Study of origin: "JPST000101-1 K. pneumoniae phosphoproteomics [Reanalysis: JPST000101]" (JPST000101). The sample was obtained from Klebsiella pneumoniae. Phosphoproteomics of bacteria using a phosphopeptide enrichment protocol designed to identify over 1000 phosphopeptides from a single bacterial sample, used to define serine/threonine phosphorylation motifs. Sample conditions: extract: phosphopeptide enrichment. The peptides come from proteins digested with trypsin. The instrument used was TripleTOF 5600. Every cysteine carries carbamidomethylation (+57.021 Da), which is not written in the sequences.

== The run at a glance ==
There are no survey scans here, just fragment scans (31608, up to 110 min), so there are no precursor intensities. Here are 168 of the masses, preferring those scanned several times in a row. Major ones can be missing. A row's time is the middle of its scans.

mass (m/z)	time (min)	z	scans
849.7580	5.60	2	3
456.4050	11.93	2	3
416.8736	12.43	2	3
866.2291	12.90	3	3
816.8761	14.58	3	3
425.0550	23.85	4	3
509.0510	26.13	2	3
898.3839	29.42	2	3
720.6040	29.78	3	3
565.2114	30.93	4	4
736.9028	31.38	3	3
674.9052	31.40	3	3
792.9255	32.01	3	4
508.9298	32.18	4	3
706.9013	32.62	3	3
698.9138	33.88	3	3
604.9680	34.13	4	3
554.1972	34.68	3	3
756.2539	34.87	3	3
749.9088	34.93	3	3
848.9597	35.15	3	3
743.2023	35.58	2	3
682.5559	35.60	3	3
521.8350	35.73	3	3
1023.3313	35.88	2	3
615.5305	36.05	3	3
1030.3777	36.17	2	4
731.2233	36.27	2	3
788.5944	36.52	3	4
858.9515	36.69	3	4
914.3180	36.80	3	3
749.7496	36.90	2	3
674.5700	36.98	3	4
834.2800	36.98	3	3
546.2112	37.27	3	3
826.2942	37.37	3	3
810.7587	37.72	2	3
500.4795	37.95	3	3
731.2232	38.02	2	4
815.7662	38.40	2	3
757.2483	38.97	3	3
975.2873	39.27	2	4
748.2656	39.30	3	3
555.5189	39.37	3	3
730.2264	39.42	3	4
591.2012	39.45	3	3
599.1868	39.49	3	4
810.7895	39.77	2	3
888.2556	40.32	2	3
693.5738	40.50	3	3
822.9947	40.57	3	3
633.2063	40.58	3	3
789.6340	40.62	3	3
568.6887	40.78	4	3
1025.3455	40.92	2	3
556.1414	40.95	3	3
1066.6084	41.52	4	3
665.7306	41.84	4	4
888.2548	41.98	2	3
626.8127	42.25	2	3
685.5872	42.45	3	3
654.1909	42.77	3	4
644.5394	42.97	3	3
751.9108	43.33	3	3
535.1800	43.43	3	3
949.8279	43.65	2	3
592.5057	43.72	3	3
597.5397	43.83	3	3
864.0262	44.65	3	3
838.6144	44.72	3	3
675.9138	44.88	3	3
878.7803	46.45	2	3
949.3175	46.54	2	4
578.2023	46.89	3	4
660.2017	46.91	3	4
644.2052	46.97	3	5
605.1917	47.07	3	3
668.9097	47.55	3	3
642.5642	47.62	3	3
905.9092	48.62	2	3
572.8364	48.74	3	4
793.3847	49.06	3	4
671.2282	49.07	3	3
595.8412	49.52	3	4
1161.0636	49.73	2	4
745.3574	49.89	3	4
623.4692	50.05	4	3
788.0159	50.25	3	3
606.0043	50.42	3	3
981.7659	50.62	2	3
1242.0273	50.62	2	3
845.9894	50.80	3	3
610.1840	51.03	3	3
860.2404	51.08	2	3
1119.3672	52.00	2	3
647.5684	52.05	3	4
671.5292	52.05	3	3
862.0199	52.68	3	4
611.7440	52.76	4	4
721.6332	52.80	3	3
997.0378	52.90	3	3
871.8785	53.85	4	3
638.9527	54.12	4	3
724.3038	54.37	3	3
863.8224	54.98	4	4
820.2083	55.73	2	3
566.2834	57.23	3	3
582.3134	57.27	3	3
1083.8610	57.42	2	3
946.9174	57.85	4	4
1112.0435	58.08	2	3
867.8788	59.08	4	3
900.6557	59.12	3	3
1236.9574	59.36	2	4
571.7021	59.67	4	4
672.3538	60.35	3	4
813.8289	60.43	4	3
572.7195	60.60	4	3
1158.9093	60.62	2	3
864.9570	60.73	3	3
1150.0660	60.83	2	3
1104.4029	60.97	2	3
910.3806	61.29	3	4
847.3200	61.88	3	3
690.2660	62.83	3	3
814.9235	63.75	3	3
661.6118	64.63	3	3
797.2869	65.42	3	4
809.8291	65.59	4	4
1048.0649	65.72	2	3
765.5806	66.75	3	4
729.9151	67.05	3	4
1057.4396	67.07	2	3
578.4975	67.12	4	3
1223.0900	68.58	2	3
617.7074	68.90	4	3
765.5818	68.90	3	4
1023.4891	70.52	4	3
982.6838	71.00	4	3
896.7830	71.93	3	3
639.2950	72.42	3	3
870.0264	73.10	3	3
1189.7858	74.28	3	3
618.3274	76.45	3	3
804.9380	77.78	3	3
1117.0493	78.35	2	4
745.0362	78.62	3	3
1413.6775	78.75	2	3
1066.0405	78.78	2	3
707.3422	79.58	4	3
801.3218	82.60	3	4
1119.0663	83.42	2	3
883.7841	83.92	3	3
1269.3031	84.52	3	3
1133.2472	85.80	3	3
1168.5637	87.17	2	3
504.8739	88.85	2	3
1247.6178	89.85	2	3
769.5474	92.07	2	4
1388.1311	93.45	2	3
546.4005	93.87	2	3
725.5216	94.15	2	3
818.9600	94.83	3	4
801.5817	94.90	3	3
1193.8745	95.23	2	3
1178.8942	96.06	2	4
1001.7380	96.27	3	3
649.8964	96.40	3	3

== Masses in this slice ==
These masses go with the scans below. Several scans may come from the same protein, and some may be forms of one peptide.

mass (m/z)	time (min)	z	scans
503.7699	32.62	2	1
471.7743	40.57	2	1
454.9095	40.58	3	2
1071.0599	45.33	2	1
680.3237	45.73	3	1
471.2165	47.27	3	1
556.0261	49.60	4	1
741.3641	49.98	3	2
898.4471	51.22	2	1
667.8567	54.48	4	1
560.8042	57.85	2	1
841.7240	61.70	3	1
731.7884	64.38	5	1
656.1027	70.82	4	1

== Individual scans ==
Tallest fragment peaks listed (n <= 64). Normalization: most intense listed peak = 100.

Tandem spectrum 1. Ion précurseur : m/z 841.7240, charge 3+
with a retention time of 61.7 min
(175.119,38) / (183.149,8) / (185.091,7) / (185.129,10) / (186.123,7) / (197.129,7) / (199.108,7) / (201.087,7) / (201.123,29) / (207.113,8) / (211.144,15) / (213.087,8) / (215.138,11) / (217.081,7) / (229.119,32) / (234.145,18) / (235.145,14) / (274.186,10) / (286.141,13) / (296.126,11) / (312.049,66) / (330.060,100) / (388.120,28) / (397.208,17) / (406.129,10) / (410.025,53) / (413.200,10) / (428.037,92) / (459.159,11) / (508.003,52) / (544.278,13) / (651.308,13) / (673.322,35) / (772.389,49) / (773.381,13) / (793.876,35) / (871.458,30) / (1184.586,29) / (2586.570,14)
Possible sequences: {"ALIEEM[Oxidation]ASAYEDPSEVVEFYSK": "fairly high"}
Protein: Trigger factor (tig, A6T5H9)
Assigned peaks:
(175.119,38) [unassigned] / (183.149,8) [unassigned] / (185.091,7) [unassigned] / (185.129,10) [b2] / (186.123,7) [unassigned] / (197.129,7) [unassigned] / (199.108,7) [y3++] / (201.087,7) [unassigned] / (201.123,29) [unassigned] / (207.113,8) [unassigned] / (211.144,15) [unassigned] / (213.087,8) [unassigned] / (215.138,11) [unassigned] / (217.081,7) [unassigned] / (229.119,32) [unassigned] / (234.145,18) [y2] / (235.145,14) [unassigned] / (274.186,10) [unassigned] / (286.141,13) [unassigned] / (296.126,11) [unassigned] / (312.049,66) [unassigned] / (330.060,100) [unassigned] / (388.120,28) [EEM[Oxidation]-H2O internal] / (397.208,17) [y3] / (406.129,10) [EEM[Oxidation] internal] / (410.025,53) [unassigned] / (413.200,10) [unassigned] / (428.037,92) [unassigned] / (459.159,11) [unassigned] / (508.003,52) [unassigned] / (544.278,13) [y4] / (651.308,13) [unassigned] / (673.322,35) [y5] / (772.389,49) [y6] / (773.381,13) [unassigned] / (793.876,35) [unassigned] / (871.458,30) [y7] / (1184.586,29) [y10] / (2586.570,14) [unassigned]

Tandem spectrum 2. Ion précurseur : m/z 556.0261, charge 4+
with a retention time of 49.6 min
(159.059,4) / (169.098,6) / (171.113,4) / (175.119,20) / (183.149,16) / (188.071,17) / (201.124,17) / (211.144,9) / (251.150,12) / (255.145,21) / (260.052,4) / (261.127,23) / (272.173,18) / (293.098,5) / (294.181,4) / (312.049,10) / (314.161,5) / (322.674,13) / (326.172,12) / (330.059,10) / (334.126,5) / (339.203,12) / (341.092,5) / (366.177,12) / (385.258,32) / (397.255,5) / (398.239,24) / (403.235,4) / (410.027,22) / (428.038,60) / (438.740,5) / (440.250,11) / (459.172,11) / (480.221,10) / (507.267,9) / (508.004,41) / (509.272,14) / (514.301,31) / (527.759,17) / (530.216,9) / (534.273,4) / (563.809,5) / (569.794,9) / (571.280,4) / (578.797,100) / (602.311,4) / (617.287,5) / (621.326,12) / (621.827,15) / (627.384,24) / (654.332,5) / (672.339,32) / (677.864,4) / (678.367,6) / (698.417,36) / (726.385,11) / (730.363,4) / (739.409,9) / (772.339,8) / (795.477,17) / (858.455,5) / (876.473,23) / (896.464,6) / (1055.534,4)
Possible sequences: {"T[Phospho]PLQSYPLDIHHVQDHLK": "medium", "TPLQS[Phospho]YPLDIHHVQDHLK": "very low", "TPLQSY[Phospho]PLDIHHVQDHLK": "very low"}
Protein: DNA protection during starvation protein (dps, A6T6Q6)
Assigned peaks (best match):
(159.059,4) [unassigned] / (169.098,6) [unassigned] / (171.113,4) [unassigned] / (175.119,20) [unassigned] / (183.149,16) [unassigned] / (188.071,17) [unassigned] / (201.124,17) [unassigned] / (211.144,9) [unassigned] / (251.150,12) [unassigned] / (255.145,21) [unassigned] / (260.052,4) [unassigned] / (261.127,23) [unassigned] / (272.173,18) [unassigned] / (293.098,5) [unassigned] / (294.181,4) [b3-H3PO4] / (312.049,10) [unassigned] / (314.161,5) [unassigned] / (322.674,13) [unassigned] / (326.172,12) [unassigned] / (330.059,10) [unassigned] / (334.126,5) [unassigned] / (339.203,12) [unassigned] / (341.092,5) [unassigned] / (366.177,12) [unassigned] / (385.258,32) [unassigned] / (397.255,5) [y3] / (398.239,24) [unassigned] / (403.235,4) [unassigned] / (410.027,22) [unassigned] / (428.038,60) [unassigned] / (438.740,5) [y7++] / (440.250,11) [unassigned] / (459.172,11) [unassigned] / (480.221,10) [unassigned] / (507.267,9) [y8++] / (508.004,41) [unassigned] / (509.272,14) [b5-H3PO4] / (514.301,31) [unassigned] / (527.759,17) [unassigned] / (530.216,9) [unassigned] / (534.273,4) [unassigned] / (563.809,5) [y9++] / (569.794,9) [unassigned] / (571.280,4) [unassigned] / (578.797,100) [unassigned] / (602.311,4) [unassigned] / (617.287,5) [unassigned] / (621.326,12) [y10++] / (621.827,15) [y10++ iso1] / (627.384,24) [unassigned] / (654.332,5) [unassigned] / (672.339,32) [b6-H3PO4] / (677.864,4) [y11++] / (678.367,6) [y11++ iso1] / (698.417,36) [unassigned] / (726.385,11) [y12++] / (730.363,4) [unassigned] / (739.409,9) [y6] / (772.339,8) [unassigned] / (795.477,17) [unassigned] / (858.455,5) [y7-H2O] / (876.473,23) [y7] / (896.464,6) [unassigned] / (1055.534,4) [unassigned]

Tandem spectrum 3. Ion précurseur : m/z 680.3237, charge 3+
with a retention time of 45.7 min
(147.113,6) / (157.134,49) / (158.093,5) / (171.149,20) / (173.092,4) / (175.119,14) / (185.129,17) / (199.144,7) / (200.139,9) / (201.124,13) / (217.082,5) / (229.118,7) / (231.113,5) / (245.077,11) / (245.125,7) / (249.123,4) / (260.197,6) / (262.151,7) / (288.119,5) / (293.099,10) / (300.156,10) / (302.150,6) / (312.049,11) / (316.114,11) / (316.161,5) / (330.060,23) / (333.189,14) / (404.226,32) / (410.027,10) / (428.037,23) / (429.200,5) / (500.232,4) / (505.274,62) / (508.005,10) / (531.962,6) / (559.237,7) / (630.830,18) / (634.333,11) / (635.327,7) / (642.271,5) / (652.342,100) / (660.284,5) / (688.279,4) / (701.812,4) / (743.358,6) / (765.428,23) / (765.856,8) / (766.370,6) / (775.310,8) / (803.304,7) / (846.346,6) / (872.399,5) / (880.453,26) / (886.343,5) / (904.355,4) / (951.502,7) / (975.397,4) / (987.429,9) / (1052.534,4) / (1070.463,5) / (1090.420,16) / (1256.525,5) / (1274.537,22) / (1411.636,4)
Possible sequences: {"AIDEAKDEDTADIFTAASR": "high"}
Protein: DNA protection during starvation protein (dps, A6T6Q6)
Assigned peaks:
(147.113,6) [unassigned] / (157.134,49) [a2] / (158.093,5) [y1-NH3] / (171.149,20) [unassigned] / (173.092,4) [TA internal] / (175.119,14) [y1] / (185.129,17) [b2] / (199.144,7) [unassigned] / (200.139,9) [AK internal] / (201.124,13) [ID-CO internal] / (217.082,5) [DT internal] / (229.118,7) [ID internal] / (231.113,5) [FT-H2O internal] / (245.077,11) [DE internal] / (245.125,7) [y2-NH3] / (249.123,4) [FT internal] / (260.197,6) [unassigned] / (262.151,7) [y2] / (288.119,5) [DTA internal] / (293.099,10) [unassigned] / (300.156,10) [b3] / (302.150,6) [unassigned] / (312.049,11) [unassigned] / (316.114,11) [DEA internal] / (316.161,5) [y3-NH3] / (330.060,23) [unassigned] / (333.189,14) [y3] / (404.226,32) [y4] / (410.027,10) [unassigned] / (428.037,23) [unassigned] / (429.200,5) [b4] / (500.232,4) [b5] / (505.274,62) [y5] / (508.005,10) [unassigned] / (531.962,6) [unassigned] / (559.237,7) [unassigned] / (630.830,18) [unassigned] / (634.333,11) [y6-H2O] / (635.327,7) [unassigned] / (642.271,5) [unassigned] / (652.342,100) [y6] / (660.284,5) [unassigned] / (688.279,4) [unassigned] / (701.812,4) [unassigned] / (743.358,6) [b7] / (765.428,23) [y7] / (765.856,8) [unassigned] / (766.370,6) [unassigned] / (775.310,8) [unassigned] / (803.304,7) [unassigned] / (846.346,6) [unassigned] / (872.399,5) [b8] / (880.453,26) [y8] / (886.343,5) [unassigned] / (904.355,4) [unassigned] / (951.502,7) [unassigned] / (975.397,4) [unassigned] / (987.429,9) [b9] / (1052.534,4) [y10] / (1070.463,5) [b10-H2O] / (1090.420,16) [unassigned] / (1256.525,5) [b12-H2O] / (1274.537,22) [b12] / (1411.636,4) [y13]

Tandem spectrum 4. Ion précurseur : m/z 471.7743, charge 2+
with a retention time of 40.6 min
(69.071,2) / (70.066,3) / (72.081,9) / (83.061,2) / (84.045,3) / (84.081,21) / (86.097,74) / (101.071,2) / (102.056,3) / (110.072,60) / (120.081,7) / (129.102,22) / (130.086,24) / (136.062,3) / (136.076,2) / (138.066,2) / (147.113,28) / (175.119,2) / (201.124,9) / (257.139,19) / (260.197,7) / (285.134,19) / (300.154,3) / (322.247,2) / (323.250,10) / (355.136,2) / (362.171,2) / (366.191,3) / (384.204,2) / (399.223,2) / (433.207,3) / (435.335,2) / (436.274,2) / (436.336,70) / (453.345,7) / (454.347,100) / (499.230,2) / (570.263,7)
Possible sequences: {"HFVDAIIK": "high"}
Protein: Trigger factor (tig, A6T5H9)
Assigned peaks:
(69.071,2) [unassigned] / (70.066,3) [unassigned] / (72.081,9) [imm(V)] / (83.061,2) [unassigned] / (84.045,3) [unassigned] / (84.081,21) [imm(K-NH3)] / (86.097,74) [imm(L/I)] / (101.071,2) [unassigned] / (102.056,3) [unassigned] / (110.072,60) [imm(H)] / (120.081,7) [imm(F)] / (129.102,22) [y1-H2O] / (130.086,24) [y1-NH3] / (136.062,3) [unassigned] / (136.076,2) [unassigned] / (138.066,2) [unassigned] / (147.113,28) [y1] / (175.119,2) [unassigned] / (201.124,9) [unassigned] / (257.139,19) [a2] / (260.197,7) [y2] / (285.134,19) [b2] / (300.154,3) [DAI internal] / (322.247,2) [unassigned] / (323.250,10) [unassigned] / (355.136,2) [unassigned] / (362.171,2) [FVD internal] / (366.191,3) [b3-H2O] / (384.204,2) [b3] / (399.223,2) [VDAI internal] / (433.207,3) [FVDA internal] / (435.335,2) [unassigned] / (436.274,2) [unassigned] / (436.336,70) [unassigned] / (453.345,7) [unassigned] / (454.347,100) [unassigned] / (499.230,2) [b4] / (570.263,7) [b5]

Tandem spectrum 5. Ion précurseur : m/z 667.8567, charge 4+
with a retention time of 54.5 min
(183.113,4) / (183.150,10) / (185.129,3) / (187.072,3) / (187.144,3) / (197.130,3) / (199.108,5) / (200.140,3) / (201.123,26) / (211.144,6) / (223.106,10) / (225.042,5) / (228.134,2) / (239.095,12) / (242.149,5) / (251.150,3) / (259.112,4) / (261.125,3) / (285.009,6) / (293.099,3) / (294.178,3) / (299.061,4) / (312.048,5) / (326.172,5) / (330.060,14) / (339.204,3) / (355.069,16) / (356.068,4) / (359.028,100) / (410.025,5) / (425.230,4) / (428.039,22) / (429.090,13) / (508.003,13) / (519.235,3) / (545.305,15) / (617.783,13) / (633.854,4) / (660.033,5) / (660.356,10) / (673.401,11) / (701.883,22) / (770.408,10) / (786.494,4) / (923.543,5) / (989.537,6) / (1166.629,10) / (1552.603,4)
Possible sequences: {"TPLQSYPLDIHHVQDHLKALADR via the M+1 peak": "fairly high"}
Protein: DNA protection during starvation protein (dps, A6T6Q6)
Assigned peaks:
(183.113,4) [unassigned] / (183.150,10) [unassigned] / (185.129,3) [unassigned] / (187.072,3) [unassigned] / (187.144,3) [unassigned] / (197.130,3) [unassigned] / (199.108,5) [b2] / (200.140,3) [unassigned] / (201.123,26) [unassigned] / (211.144,6) [unassigned] / (223.106,10) [unassigned] / (225.042,5) [unassigned] / (228.134,2) [unassigned] / (239.095,12) [unassigned] / (242.149,5) [unassigned] / (251.150,3) [unassigned] / (259.112,4) [unassigned] / (261.125,3) [unassigned] / (285.009,6) [unassigned] / (293.099,3) [unassigned] / (294.178,3) [b3-H2O] / (299.061,4) [unassigned] / (312.048,5) [unassigned] / (326.172,5) [PLD internal] / (330.060,14) [unassigned] / (339.204,3) [PLQ internal] / (355.069,16) [unassigned] / (356.068,4) [unassigned] / (359.028,100) [unassigned] / (410.025,5) [unassigned] / (425.230,4) [unassigned] / (428.039,22) [unassigned] / (429.090,13) [unassigned] / (508.003,13) [unassigned] / (519.235,3) [unassigned] / (545.305,15) [y5] / (617.783,13) [unassigned] / (633.854,4) [unassigned] / (660.033,5) [y17+++] / (660.356,10) [unassigned] / (673.401,11) [y6] / (701.883,22) [y12++] / (770.408,10) [y13++] / (786.494,4) [unassigned] / (923.543,5) [y8] / (989.537,6) [y17++] / (1166.629,10) [y10] / (1552.603,4) [unassigned]

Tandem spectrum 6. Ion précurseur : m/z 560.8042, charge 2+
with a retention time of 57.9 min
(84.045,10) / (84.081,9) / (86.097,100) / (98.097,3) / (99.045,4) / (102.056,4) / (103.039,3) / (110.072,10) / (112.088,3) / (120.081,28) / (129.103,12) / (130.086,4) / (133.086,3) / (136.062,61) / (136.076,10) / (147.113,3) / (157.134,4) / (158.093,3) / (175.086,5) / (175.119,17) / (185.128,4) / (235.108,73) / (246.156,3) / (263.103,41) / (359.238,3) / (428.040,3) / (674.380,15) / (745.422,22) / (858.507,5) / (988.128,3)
Possible sequences: {"DFIADSILAR": "high"}
Protein: UDP-glucose 6-dehydrogenase (ETH53_27665, A0A483TNS1)
Assigned peaks:
(84.045,10) [unassigned] / (84.081,9) [unassigned] / (86.097,100) [imm(L/I)] / (98.097,3) [unassigned] / (99.045,4) [unassigned] / (102.056,4) [unassigned] / (103.039,3) [unassigned] / (110.072,10) [unassigned] / (112.088,3) [imm(R-NH3)] / (120.081,28) [imm(F)] / (129.103,12) [unassigned] / (130.086,4) [unassigned] / (133.086,3) [unassigned] / (136.062,61) [unassigned] / (136.076,10) [unassigned] / (147.113,3) [unassigned] / (157.134,4) [IA-CO internal] / (158.093,3) [y1-NH3] / (175.086,5) [unassigned] / (175.119,17) [y1] / (185.128,4) [IA internal] / (235.108,73) [a2] / (246.156,3) [y2] / (263.103,41) [b2] / (359.238,3) [y3] / (428.040,3) [unassigned] / (674.380,15) [y6] / (745.422,22) [y7] / (858.507,5) [y8] / (988.128,3) [unassigned]

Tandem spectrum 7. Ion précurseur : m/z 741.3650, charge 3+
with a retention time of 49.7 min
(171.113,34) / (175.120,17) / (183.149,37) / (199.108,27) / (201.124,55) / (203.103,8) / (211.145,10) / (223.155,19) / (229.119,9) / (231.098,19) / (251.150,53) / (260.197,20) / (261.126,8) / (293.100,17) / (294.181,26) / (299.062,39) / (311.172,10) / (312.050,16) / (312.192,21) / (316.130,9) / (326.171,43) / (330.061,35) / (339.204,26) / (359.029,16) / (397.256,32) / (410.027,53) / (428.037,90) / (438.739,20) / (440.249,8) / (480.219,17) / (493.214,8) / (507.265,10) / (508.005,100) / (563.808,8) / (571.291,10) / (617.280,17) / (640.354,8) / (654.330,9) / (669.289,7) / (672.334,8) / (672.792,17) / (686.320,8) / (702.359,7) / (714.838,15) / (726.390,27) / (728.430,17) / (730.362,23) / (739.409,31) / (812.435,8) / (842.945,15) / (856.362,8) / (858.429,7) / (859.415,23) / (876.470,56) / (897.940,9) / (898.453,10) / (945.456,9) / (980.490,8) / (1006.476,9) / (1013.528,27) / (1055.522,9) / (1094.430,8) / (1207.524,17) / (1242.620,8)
Possible sequences: {"TPLQS[Phospho]YPLDIHHVQDHLK via the M+1 peak": "fairly high", "TPLQSY[Phospho]PLDIHHVQDHLK via the M+1 peak": "very low"}
Protein: DNA protection during starvation protein (dps, A6T6Q6)
Assigned peaks (best match):
(171.113,34) [a2] / (175.120,17) [unassigned] / (183.149,37) [unassigned] / (199.108,27) [b2] / (201.124,55) [unassigned] / (203.103,8) [unassigned] / (211.145,10) [unassigned] / (223.155,19) [unassigned] / (229.119,9) [unassigned] / (231.098,19) [unassigned] / (251.150,53) [unassigned] / (260.197,20) [y2] / (261.126,8) [unassigned] / (293.100,17) [unassigned] / (294.181,26) [b3-H2O] / (299.062,39) [unassigned] / (311.172,10) [unassigned] / (312.050,16) [unassigned] / (312.192,21) [b3] / (316.130,9) [unassigned] / (326.171,43) [PLD internal] / (330.061,35) [unassigned] / (339.204,26) [PLQ internal] / (359.029,16) [unassigned] / (397.256,32) [y3] / (410.027,53) [unassigned] / (428.037,90) [unassigned] / (438.739,20) [y7++] / (440.249,8) [b4] / (480.219,17) [HVQD internal] / (493.214,8) [unassigned] / (507.265,10) [y8++] / (508.005,100) [unassigned] / (563.808,8) [y9++] / (571.291,10) [unassigned] / (617.280,17) [unassigned] / (640.354,8) [unassigned] / (654.330,9) [unassigned] / (669.289,7) [unassigned] / (672.334,8) [b6-H3PO4] / (672.792,17) [unassigned] / (686.320,8) [unassigned] / (702.359,7) [unassigned] / (714.838,15) [unassigned] / (726.390,27) [y12++] / (728.430,17) [unassigned] / (730.362,23) [unassigned] / (739.409,31) [y6] / (812.435,8) [unassigned] / (842.945,15) [unassigned] / (856.362,8) [unassigned] / (858.429,7) [unassigned] / (859.415,23) [unassigned] / (876.470,56) [y7] / (897.940,9) [unassigned] / (898.453,10) [unassigned] / (945.456,9) [unassigned] / (980.490,8) [unassigned] / (1006.476,9) [unassigned] / (1013.528,27) [y8] / (1055.522,9) [unassigned] / (1094.430,8) [unassigned] / (1207.524,17) [unassigned] / (1242.620,8) [unassigned]

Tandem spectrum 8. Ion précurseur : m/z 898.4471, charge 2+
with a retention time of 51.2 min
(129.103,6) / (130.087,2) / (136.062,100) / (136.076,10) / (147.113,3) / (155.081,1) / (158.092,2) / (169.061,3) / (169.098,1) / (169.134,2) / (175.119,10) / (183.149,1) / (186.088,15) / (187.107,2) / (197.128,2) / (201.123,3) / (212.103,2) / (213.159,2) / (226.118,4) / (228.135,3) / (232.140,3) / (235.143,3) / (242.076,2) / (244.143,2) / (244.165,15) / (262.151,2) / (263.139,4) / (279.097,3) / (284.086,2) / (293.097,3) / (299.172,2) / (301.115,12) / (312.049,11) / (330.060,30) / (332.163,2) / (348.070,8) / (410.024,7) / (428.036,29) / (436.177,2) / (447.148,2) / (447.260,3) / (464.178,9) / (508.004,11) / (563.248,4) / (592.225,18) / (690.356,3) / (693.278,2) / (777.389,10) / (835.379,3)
Possible sequences: {"NADYVIIATPTDYDPK": "fairly high"}
Protein: UDP-glucose 6-dehydrogenase (ETH53_27665, A0A483TNS1)
Assigned peaks:
(129.103,6) [y1-H2O] / (130.087,2) [y1-NH3] / (136.062,100) [unassigned] / (136.076,10) [imm(Y)] / (147.113,3) [y1] / (155.081,1) [unassigned] / (158.092,2) [a2] / (169.061,3) [b2-NH3] / (169.098,1) [unassigned] / (169.134,2) [unassigned] / (175.119,10) [unassigned] / (183.149,1) [unassigned] / (186.088,15) [b2] / (187.107,2) [unassigned] / (197.128,2) [unassigned] / (201.123,3) [unassigned] / (212.103,2) [unassigned] / (213.159,2) [unassigned] / (226.118,4) [unassigned] / (228.135,3) [unassigned] / (232.140,3) [unassigned] / (235.143,3) [unassigned] / (242.076,2) [unassigned] / (244.143,2) [unassigned] / (244.165,15) [y2] / (262.151,2) [unassigned] / (263.139,4) [unassigned] / (279.097,3) [unassigned] / (284.086,2) [b3-NH3] / (293.097,3) [unassigned] / (299.172,2) [unassigned] / (301.115,12) [b3] / (312.049,11) [unassigned] / (330.060,30) [unassigned] / (332.163,2) [unassigned] / (348.070,8) [unassigned] / (410.024,7) [unassigned] / (428.036,29) [unassigned] / (436.177,2) [unassigned] / (447.148,2) [b4-NH3] / (447.260,3) [unassigned] / (464.178,9) [b4] / (508.004,11) [unassigned] / (563.248,4) [b5] / (592.225,18) [PTDYD internal] / (690.356,3) [unassigned] / (693.278,2) [unassigned] / (777.389,10) [unassigned] / (835.379,3) [y7]

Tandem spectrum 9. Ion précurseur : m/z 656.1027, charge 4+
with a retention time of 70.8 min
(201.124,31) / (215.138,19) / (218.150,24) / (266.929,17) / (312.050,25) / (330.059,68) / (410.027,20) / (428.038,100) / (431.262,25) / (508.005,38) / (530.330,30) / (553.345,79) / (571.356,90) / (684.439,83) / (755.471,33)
Possible sequences: {"RVTITIAADS[Phospho]IENAVKSELVNVAK": "low", "RVTITIAADSIENAVKS[Phospho]ELVNVAK": "very low"}
Protein: Trigger factor (tig, A6T5H9)
Assigned peaks (best match):
(201.124,31) [y2-NH3] / (215.138,19) [TI internal] / (218.150,24) [y2] / (266.929,17) [unassigned] / (312.050,25) [unassigned] / (330.059,68) [unassigned] / (410.027,20) [unassigned] / (428.038,100) [unassigned] / (431.262,25) [y4] / (508.005,38) [unassigned] / (530.330,30) [y5] / (553.345,79) [b5-H2O] / (571.356,90) [b5] / (684.439,83) [b6] / (755.471,33) [b7]

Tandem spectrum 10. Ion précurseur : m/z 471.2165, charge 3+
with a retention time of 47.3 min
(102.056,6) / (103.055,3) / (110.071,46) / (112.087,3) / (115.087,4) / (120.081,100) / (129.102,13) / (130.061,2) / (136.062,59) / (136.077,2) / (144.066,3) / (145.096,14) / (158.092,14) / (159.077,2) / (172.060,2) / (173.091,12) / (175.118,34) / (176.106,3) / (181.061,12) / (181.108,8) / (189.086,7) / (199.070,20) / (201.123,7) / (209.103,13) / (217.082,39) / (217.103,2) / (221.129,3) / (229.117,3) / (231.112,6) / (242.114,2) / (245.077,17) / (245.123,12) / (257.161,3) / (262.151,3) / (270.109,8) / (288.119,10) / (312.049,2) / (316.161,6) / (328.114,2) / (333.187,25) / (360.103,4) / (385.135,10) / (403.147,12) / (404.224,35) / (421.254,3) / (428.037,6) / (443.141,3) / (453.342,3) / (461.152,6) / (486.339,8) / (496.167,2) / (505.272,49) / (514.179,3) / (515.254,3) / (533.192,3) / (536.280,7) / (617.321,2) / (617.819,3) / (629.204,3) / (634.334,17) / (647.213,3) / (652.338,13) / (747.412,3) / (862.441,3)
Relative to scan 3, this peptide measures about 627.32 Da lighter. Recurring here: scan 3's y1, y2, y3, y4, y5 and y6. Moved by the same mass: scan 3's b8 to 245.08 (b2 here), b9 to 360.10 (b3 here), b12 to 647.21 (b6 here).
Possible sequences: {"DEDTADIFTAASR": "high"}
Protein: DNA protection during starvation protein (dps, A6T6Q6)
Assigned peaks:
(102.056,6) [imm(E)] / (103.055,3) [unassigned] / (110.071,46) [unassigned] / (112.087,3) [imm(R-NH3)] / (115.087,4) [unassigned] / (120.081,100) [imm(F)] / (129.102,13) [unassigned] / (130.061,2) [unassigned] / (136.062,59) [unassigned] / (136.077,2) [unassigned] / (144.066,3) [unassigned] / (145.096,14) [TA-CO internal] / (158.092,14) [y1-NH3] / (159.077,2) [AS internal] / (172.060,2) [unassigned] / (173.091,12) [TA internal] / (175.118,34) [y1] / (176.106,3) [unassigned] / (181.061,12) [unassigned] / (181.108,8) [unassigned] / (189.086,7) [unassigned] / (199.070,20) [unassigned] / (201.123,7) [DI-CO internal] / (209.103,13) [unassigned] / (217.082,39) [a2] / (217.103,2) [unassigned] / (221.129,3) [unassigned] / (229.117,3) [DI internal] / (231.112,6) [unassigned] / (242.114,2) [unassigned] / (245.077,17) [b2] / (245.123,12) [y2-NH3] / (257.161,3) [unassigned] / (262.151,3) [y2] / (270.109,8) [DTA-H2O internal] / (288.119,10) [DTA internal] / (312.049,2) [unassigned] / (316.161,6) [y3-NH3] / (328.114,2) [unassigned] / (333.187,25) [y3] / (360.103,4) [b3] / (385.135,10) [unassigned] / (403.147,12) [DTAD internal] / (404.224,35) [y4] / (421.254,3) [unassigned] / (428.037,6) [unassigned] / (443.141,3) [b4-H2O] / (453.342,3) [unassigned] / (461.152,6) [b4] / (486.339,8) [unassigned] / (496.167,2) [unassigned] / (505.272,49) [y5] / (514.179,3) [b5-H2O] / (515.254,3) [unassigned] / (533.192,3) [unassigned] / (536.280,7) [unassigned] / (617.321,2) [unassigned] / (617.819,3) [unassigned] / (629.204,3) [b6-H2O] / (634.334,17) [y6-H2O] / (647.213,3) [b6] / (652.338,13) [y6] / (747.412,3) [y7-H2O] / (862.441,3) [y8-H2O]

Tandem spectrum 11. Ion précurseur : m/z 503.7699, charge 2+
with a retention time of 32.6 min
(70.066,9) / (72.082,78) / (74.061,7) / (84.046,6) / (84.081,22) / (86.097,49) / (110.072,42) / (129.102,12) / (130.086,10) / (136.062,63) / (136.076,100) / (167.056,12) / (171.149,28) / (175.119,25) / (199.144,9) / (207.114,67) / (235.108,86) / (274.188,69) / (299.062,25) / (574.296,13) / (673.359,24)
Possible sequences: {"YAVVANDVR": "high"}
Protein: DNA protection during starvation protein (dps, A6T6Q6)
Assigned peaks:
(70.066,9) [unassigned] / (72.082,78) [imm(V)] / (74.061,7) [unassigned] / (84.046,6) [unassigned] / (84.081,22) [unassigned] / (86.097,49) [unassigned] / (110.072,42) [unassigned] / (129.102,12) [unassigned] / (130.086,10) [unassigned] / (136.062,63) [unassigned] / (136.076,100) [imm(Y)] / (167.056,12) [unassigned] / (171.149,28) [VV-CO internal] / (175.119,25) [y1] / (199.144,9) [VV internal] / (207.114,67) [a2] / (235.108,86) [b2] / (274.188,69) [y2] / (299.062,25) [unassigned] / (574.296,13) [y5] / (673.359,24) [y6]

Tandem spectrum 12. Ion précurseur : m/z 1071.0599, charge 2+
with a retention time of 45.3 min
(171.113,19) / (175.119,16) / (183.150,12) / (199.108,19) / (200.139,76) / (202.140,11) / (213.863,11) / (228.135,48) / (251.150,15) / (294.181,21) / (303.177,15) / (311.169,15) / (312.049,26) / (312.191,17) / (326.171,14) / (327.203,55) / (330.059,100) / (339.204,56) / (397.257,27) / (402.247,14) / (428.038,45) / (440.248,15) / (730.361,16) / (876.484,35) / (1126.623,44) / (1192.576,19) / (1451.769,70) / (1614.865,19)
Possible sequences: {"TPLQSYPLDIHHVQDHLK": "fairly high"}
Protein: DNA protection during starvation protein (dps, A6T6Q6)
Assigned peaks:
(171.113,19) [a2] / (175.119,16) [unassigned] / (183.150,12) [unassigned] / (199.108,19) [b2] / (200.139,76) [unassigned] / (202.140,11) [unassigned] / (213.863,11) [unassigned] / (228.135,48) [unassigned] / (251.150,15) [unassigned] / (294.181,21) [b3-H2O] / (303.177,15) [unassigned] / (311.169,15) [unassigned] / (312.049,26) [unassigned] / (312.191,17) [b3] / (326.171,14) [PLD internal] / (327.203,55) [unassigned] / (330.059,100) [unassigned] / (339.204,56) [PLQ internal] / (397.257,27) [y3] / (402.247,14) [unassigned] / (428.038,45) [unassigned] / (440.248,15) [b4] / (730.361,16) [unassigned] / (876.484,35) [y7] / (1126.623,44) [y9] / (1192.576,19) [unassigned] / (1451.769,70) [y12] / (1614.865,19) [y13]

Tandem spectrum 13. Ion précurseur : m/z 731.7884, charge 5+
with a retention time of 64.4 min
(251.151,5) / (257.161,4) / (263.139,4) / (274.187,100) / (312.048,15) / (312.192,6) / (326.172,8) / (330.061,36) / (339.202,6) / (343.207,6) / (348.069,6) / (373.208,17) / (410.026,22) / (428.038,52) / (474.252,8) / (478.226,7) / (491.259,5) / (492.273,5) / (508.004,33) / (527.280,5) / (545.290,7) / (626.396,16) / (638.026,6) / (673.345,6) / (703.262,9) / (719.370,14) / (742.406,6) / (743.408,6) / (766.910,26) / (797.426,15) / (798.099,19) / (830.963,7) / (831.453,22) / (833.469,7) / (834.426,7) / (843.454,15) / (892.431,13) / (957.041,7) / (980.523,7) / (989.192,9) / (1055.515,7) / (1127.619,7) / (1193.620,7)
Possible sequences: {"TPLQSYPLDIHHVQDHLKALADRYAVVANDVR": "fairly high"}
Protein: DNA protection during starvation protein (dps, A6T6Q6)
Assigned peaks:
(251.151,5) [unassigned] / (257.161,4) [y2-NH3] / (263.139,4) [unassigned] / (274.187,100) [y2] / (312.048,15) [unassigned] / (312.192,6) [b3] / (326.172,8) [PLD internal] / (330.061,36) [unassigned] / (339.202,6) [PLQ internal] / (343.207,6) [unassigned] / (348.069,6) [unassigned] / (373.208,17) [unassigned] / (410.026,22) [unassigned] / (428.038,52) [unassigned] / (474.252,8) [unassigned] / (478.226,7) [unassigned] / (491.259,5) [unassigned] / (492.273,5) [unassigned] / (508.004,33) [unassigned] / (527.280,5) [b5] / (545.290,7) [unassigned] / (626.396,16) [unassigned] / (638.026,6) [unassigned] / (673.345,6) [unassigned] / (703.262,9) [unassigned] / (719.370,14) [unassigned] / (742.406,6) [unassigned] / (743.408,6) [unassigned] / (766.910,26) [y14++] / (797.426,15) [y21+++] / (798.099,19) [unassigned] / (830.963,7) [y15++] / (831.453,22) [unassigned] / (833.469,7) [unassigned] / (834.426,7) [unassigned] / (843.454,15) [y8] / (892.431,13) [unassigned] / (957.041,7) [unassigned] / (980.523,7) [unassigned] / (989.192,9) [y26+++] / (1055.515,7) [unassigned] / (1127.619,7) [unassigned] / (1193.620,7) [unassigned]

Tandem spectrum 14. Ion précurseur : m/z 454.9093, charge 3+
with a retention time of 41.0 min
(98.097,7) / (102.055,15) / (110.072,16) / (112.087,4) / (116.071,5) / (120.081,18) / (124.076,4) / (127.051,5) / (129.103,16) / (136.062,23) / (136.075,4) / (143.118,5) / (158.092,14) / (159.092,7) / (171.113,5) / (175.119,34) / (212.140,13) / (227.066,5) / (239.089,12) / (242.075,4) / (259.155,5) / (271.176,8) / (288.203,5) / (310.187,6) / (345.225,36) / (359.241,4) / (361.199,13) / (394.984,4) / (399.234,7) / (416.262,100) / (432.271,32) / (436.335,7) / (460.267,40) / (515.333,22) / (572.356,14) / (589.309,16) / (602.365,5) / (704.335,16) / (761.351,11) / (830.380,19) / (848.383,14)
Possible sequences: {"RFGVEDGSVAGLR": "high"}
Protein: Trigger factor (tig, A6T5H9)
Assigned peaks:
(98.097,7) [unassigned] / (102.055,15) [imm(E)] / (110.072,16) [unassigned] / (112.087,4) [imm(R-NH3)] / (116.071,5) [unassigned] / (120.081,18) [imm(F)] / (124.076,4) [unassigned] / (127.051,5) [unassigned] / (129.103,16) [unassigned] / (136.062,23) [unassigned] / (136.075,4) [unassigned] / (143.118,5) [VA-CO internal] / (158.092,14) [y1-NH3] / (159.092,7) [unassigned] / (171.113,5) [VA internal] / (175.119,34) [y1] / (212.140,13) [unassigned] / (227.066,5) [unassigned] / (239.089,12) [unassigned] / (242.075,4) [unassigned] / (259.155,5) [unassigned] / (271.176,8) [y2-NH3] / (288.203,5) [y2] / (310.187,6) [unassigned] / (345.225,36) [y3] / (359.241,4) [unassigned] / (361.199,13) [b3] / (394.984,4) [unassigned] / (399.234,7) [y4-NH3] / (416.262,100) [y4] / (432.271,32) [a4] / (436.335,7) [unassigned] / (460.267,40) [b4] / (515.333,22) [y5] / (572.356,14) [unassigned] / (589.309,16) [b5] / (602.365,5) [y6] / (704.335,16) [b6] / (761.351,11) [b7] / (830.380,19) [b8-H2O] / (848.383,14) [b8]

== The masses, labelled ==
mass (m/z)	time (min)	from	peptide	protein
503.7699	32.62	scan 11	YAVVANDVR	dps
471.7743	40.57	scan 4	HFVDAIIK	tig
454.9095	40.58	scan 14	RFGVEDGSVAGLR	tig
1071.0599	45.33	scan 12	TPLQSYPLDIHHVQDHLK	dps
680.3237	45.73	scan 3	AIDEAKDEDTADIFTAASR	dps
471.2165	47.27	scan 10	DEDTADIFTAASR	dps
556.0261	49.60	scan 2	T[Phospho]PLQSYPLDIHHVQDHLK (site uncertain)	dps
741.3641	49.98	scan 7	TPLQS[Phospho]YPLDIHHVQDHLK via the M+1 peak (site uncertain)	dps
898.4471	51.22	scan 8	NADYVIIATPTDYDPK	UDP-glucose 6-dehydrogenase (A0A483TNS1)
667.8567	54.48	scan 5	TPLQSYPLDIHHVQDHLKALADR via the M+1 peak	dps
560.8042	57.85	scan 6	DFIADSILAR	UDP-glucose 6-dehydrogenase (A0A483TNS1)
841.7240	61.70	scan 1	ALIEEM[Oxidation]ASAYEDPSEVVEFYSK	tig
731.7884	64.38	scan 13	TPLQSYPLDIHHVQDHLKALADRYAVVANDVR	dps
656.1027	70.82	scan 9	RVTITIAADS[Phospho]IENAVKSELVNVAK (site uncertain)	tig

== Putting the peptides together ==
- Scans 1, 4, 9 and 14: 4 peptides of Trigger factor (tig, A6T5H9). These scans cover residues 14-37, 74-81, 255-267 and 369-390 of its 432 residues.
- Scans 2, 3, 5, 7, 10, 11, 12 and 13: 6 peptides of DNA protection during starvation protein (dps, A6T6Q6). These scans cover residues 102-133 and 135-153 of its 167 residues.
- Scans 6 and 8: 2 peptides of UDP-glucose 6-dehydrogenase (ETH53_27665, A0A483TNS1). These scans cover residues 73-88 and 285-294 of its 388 residues.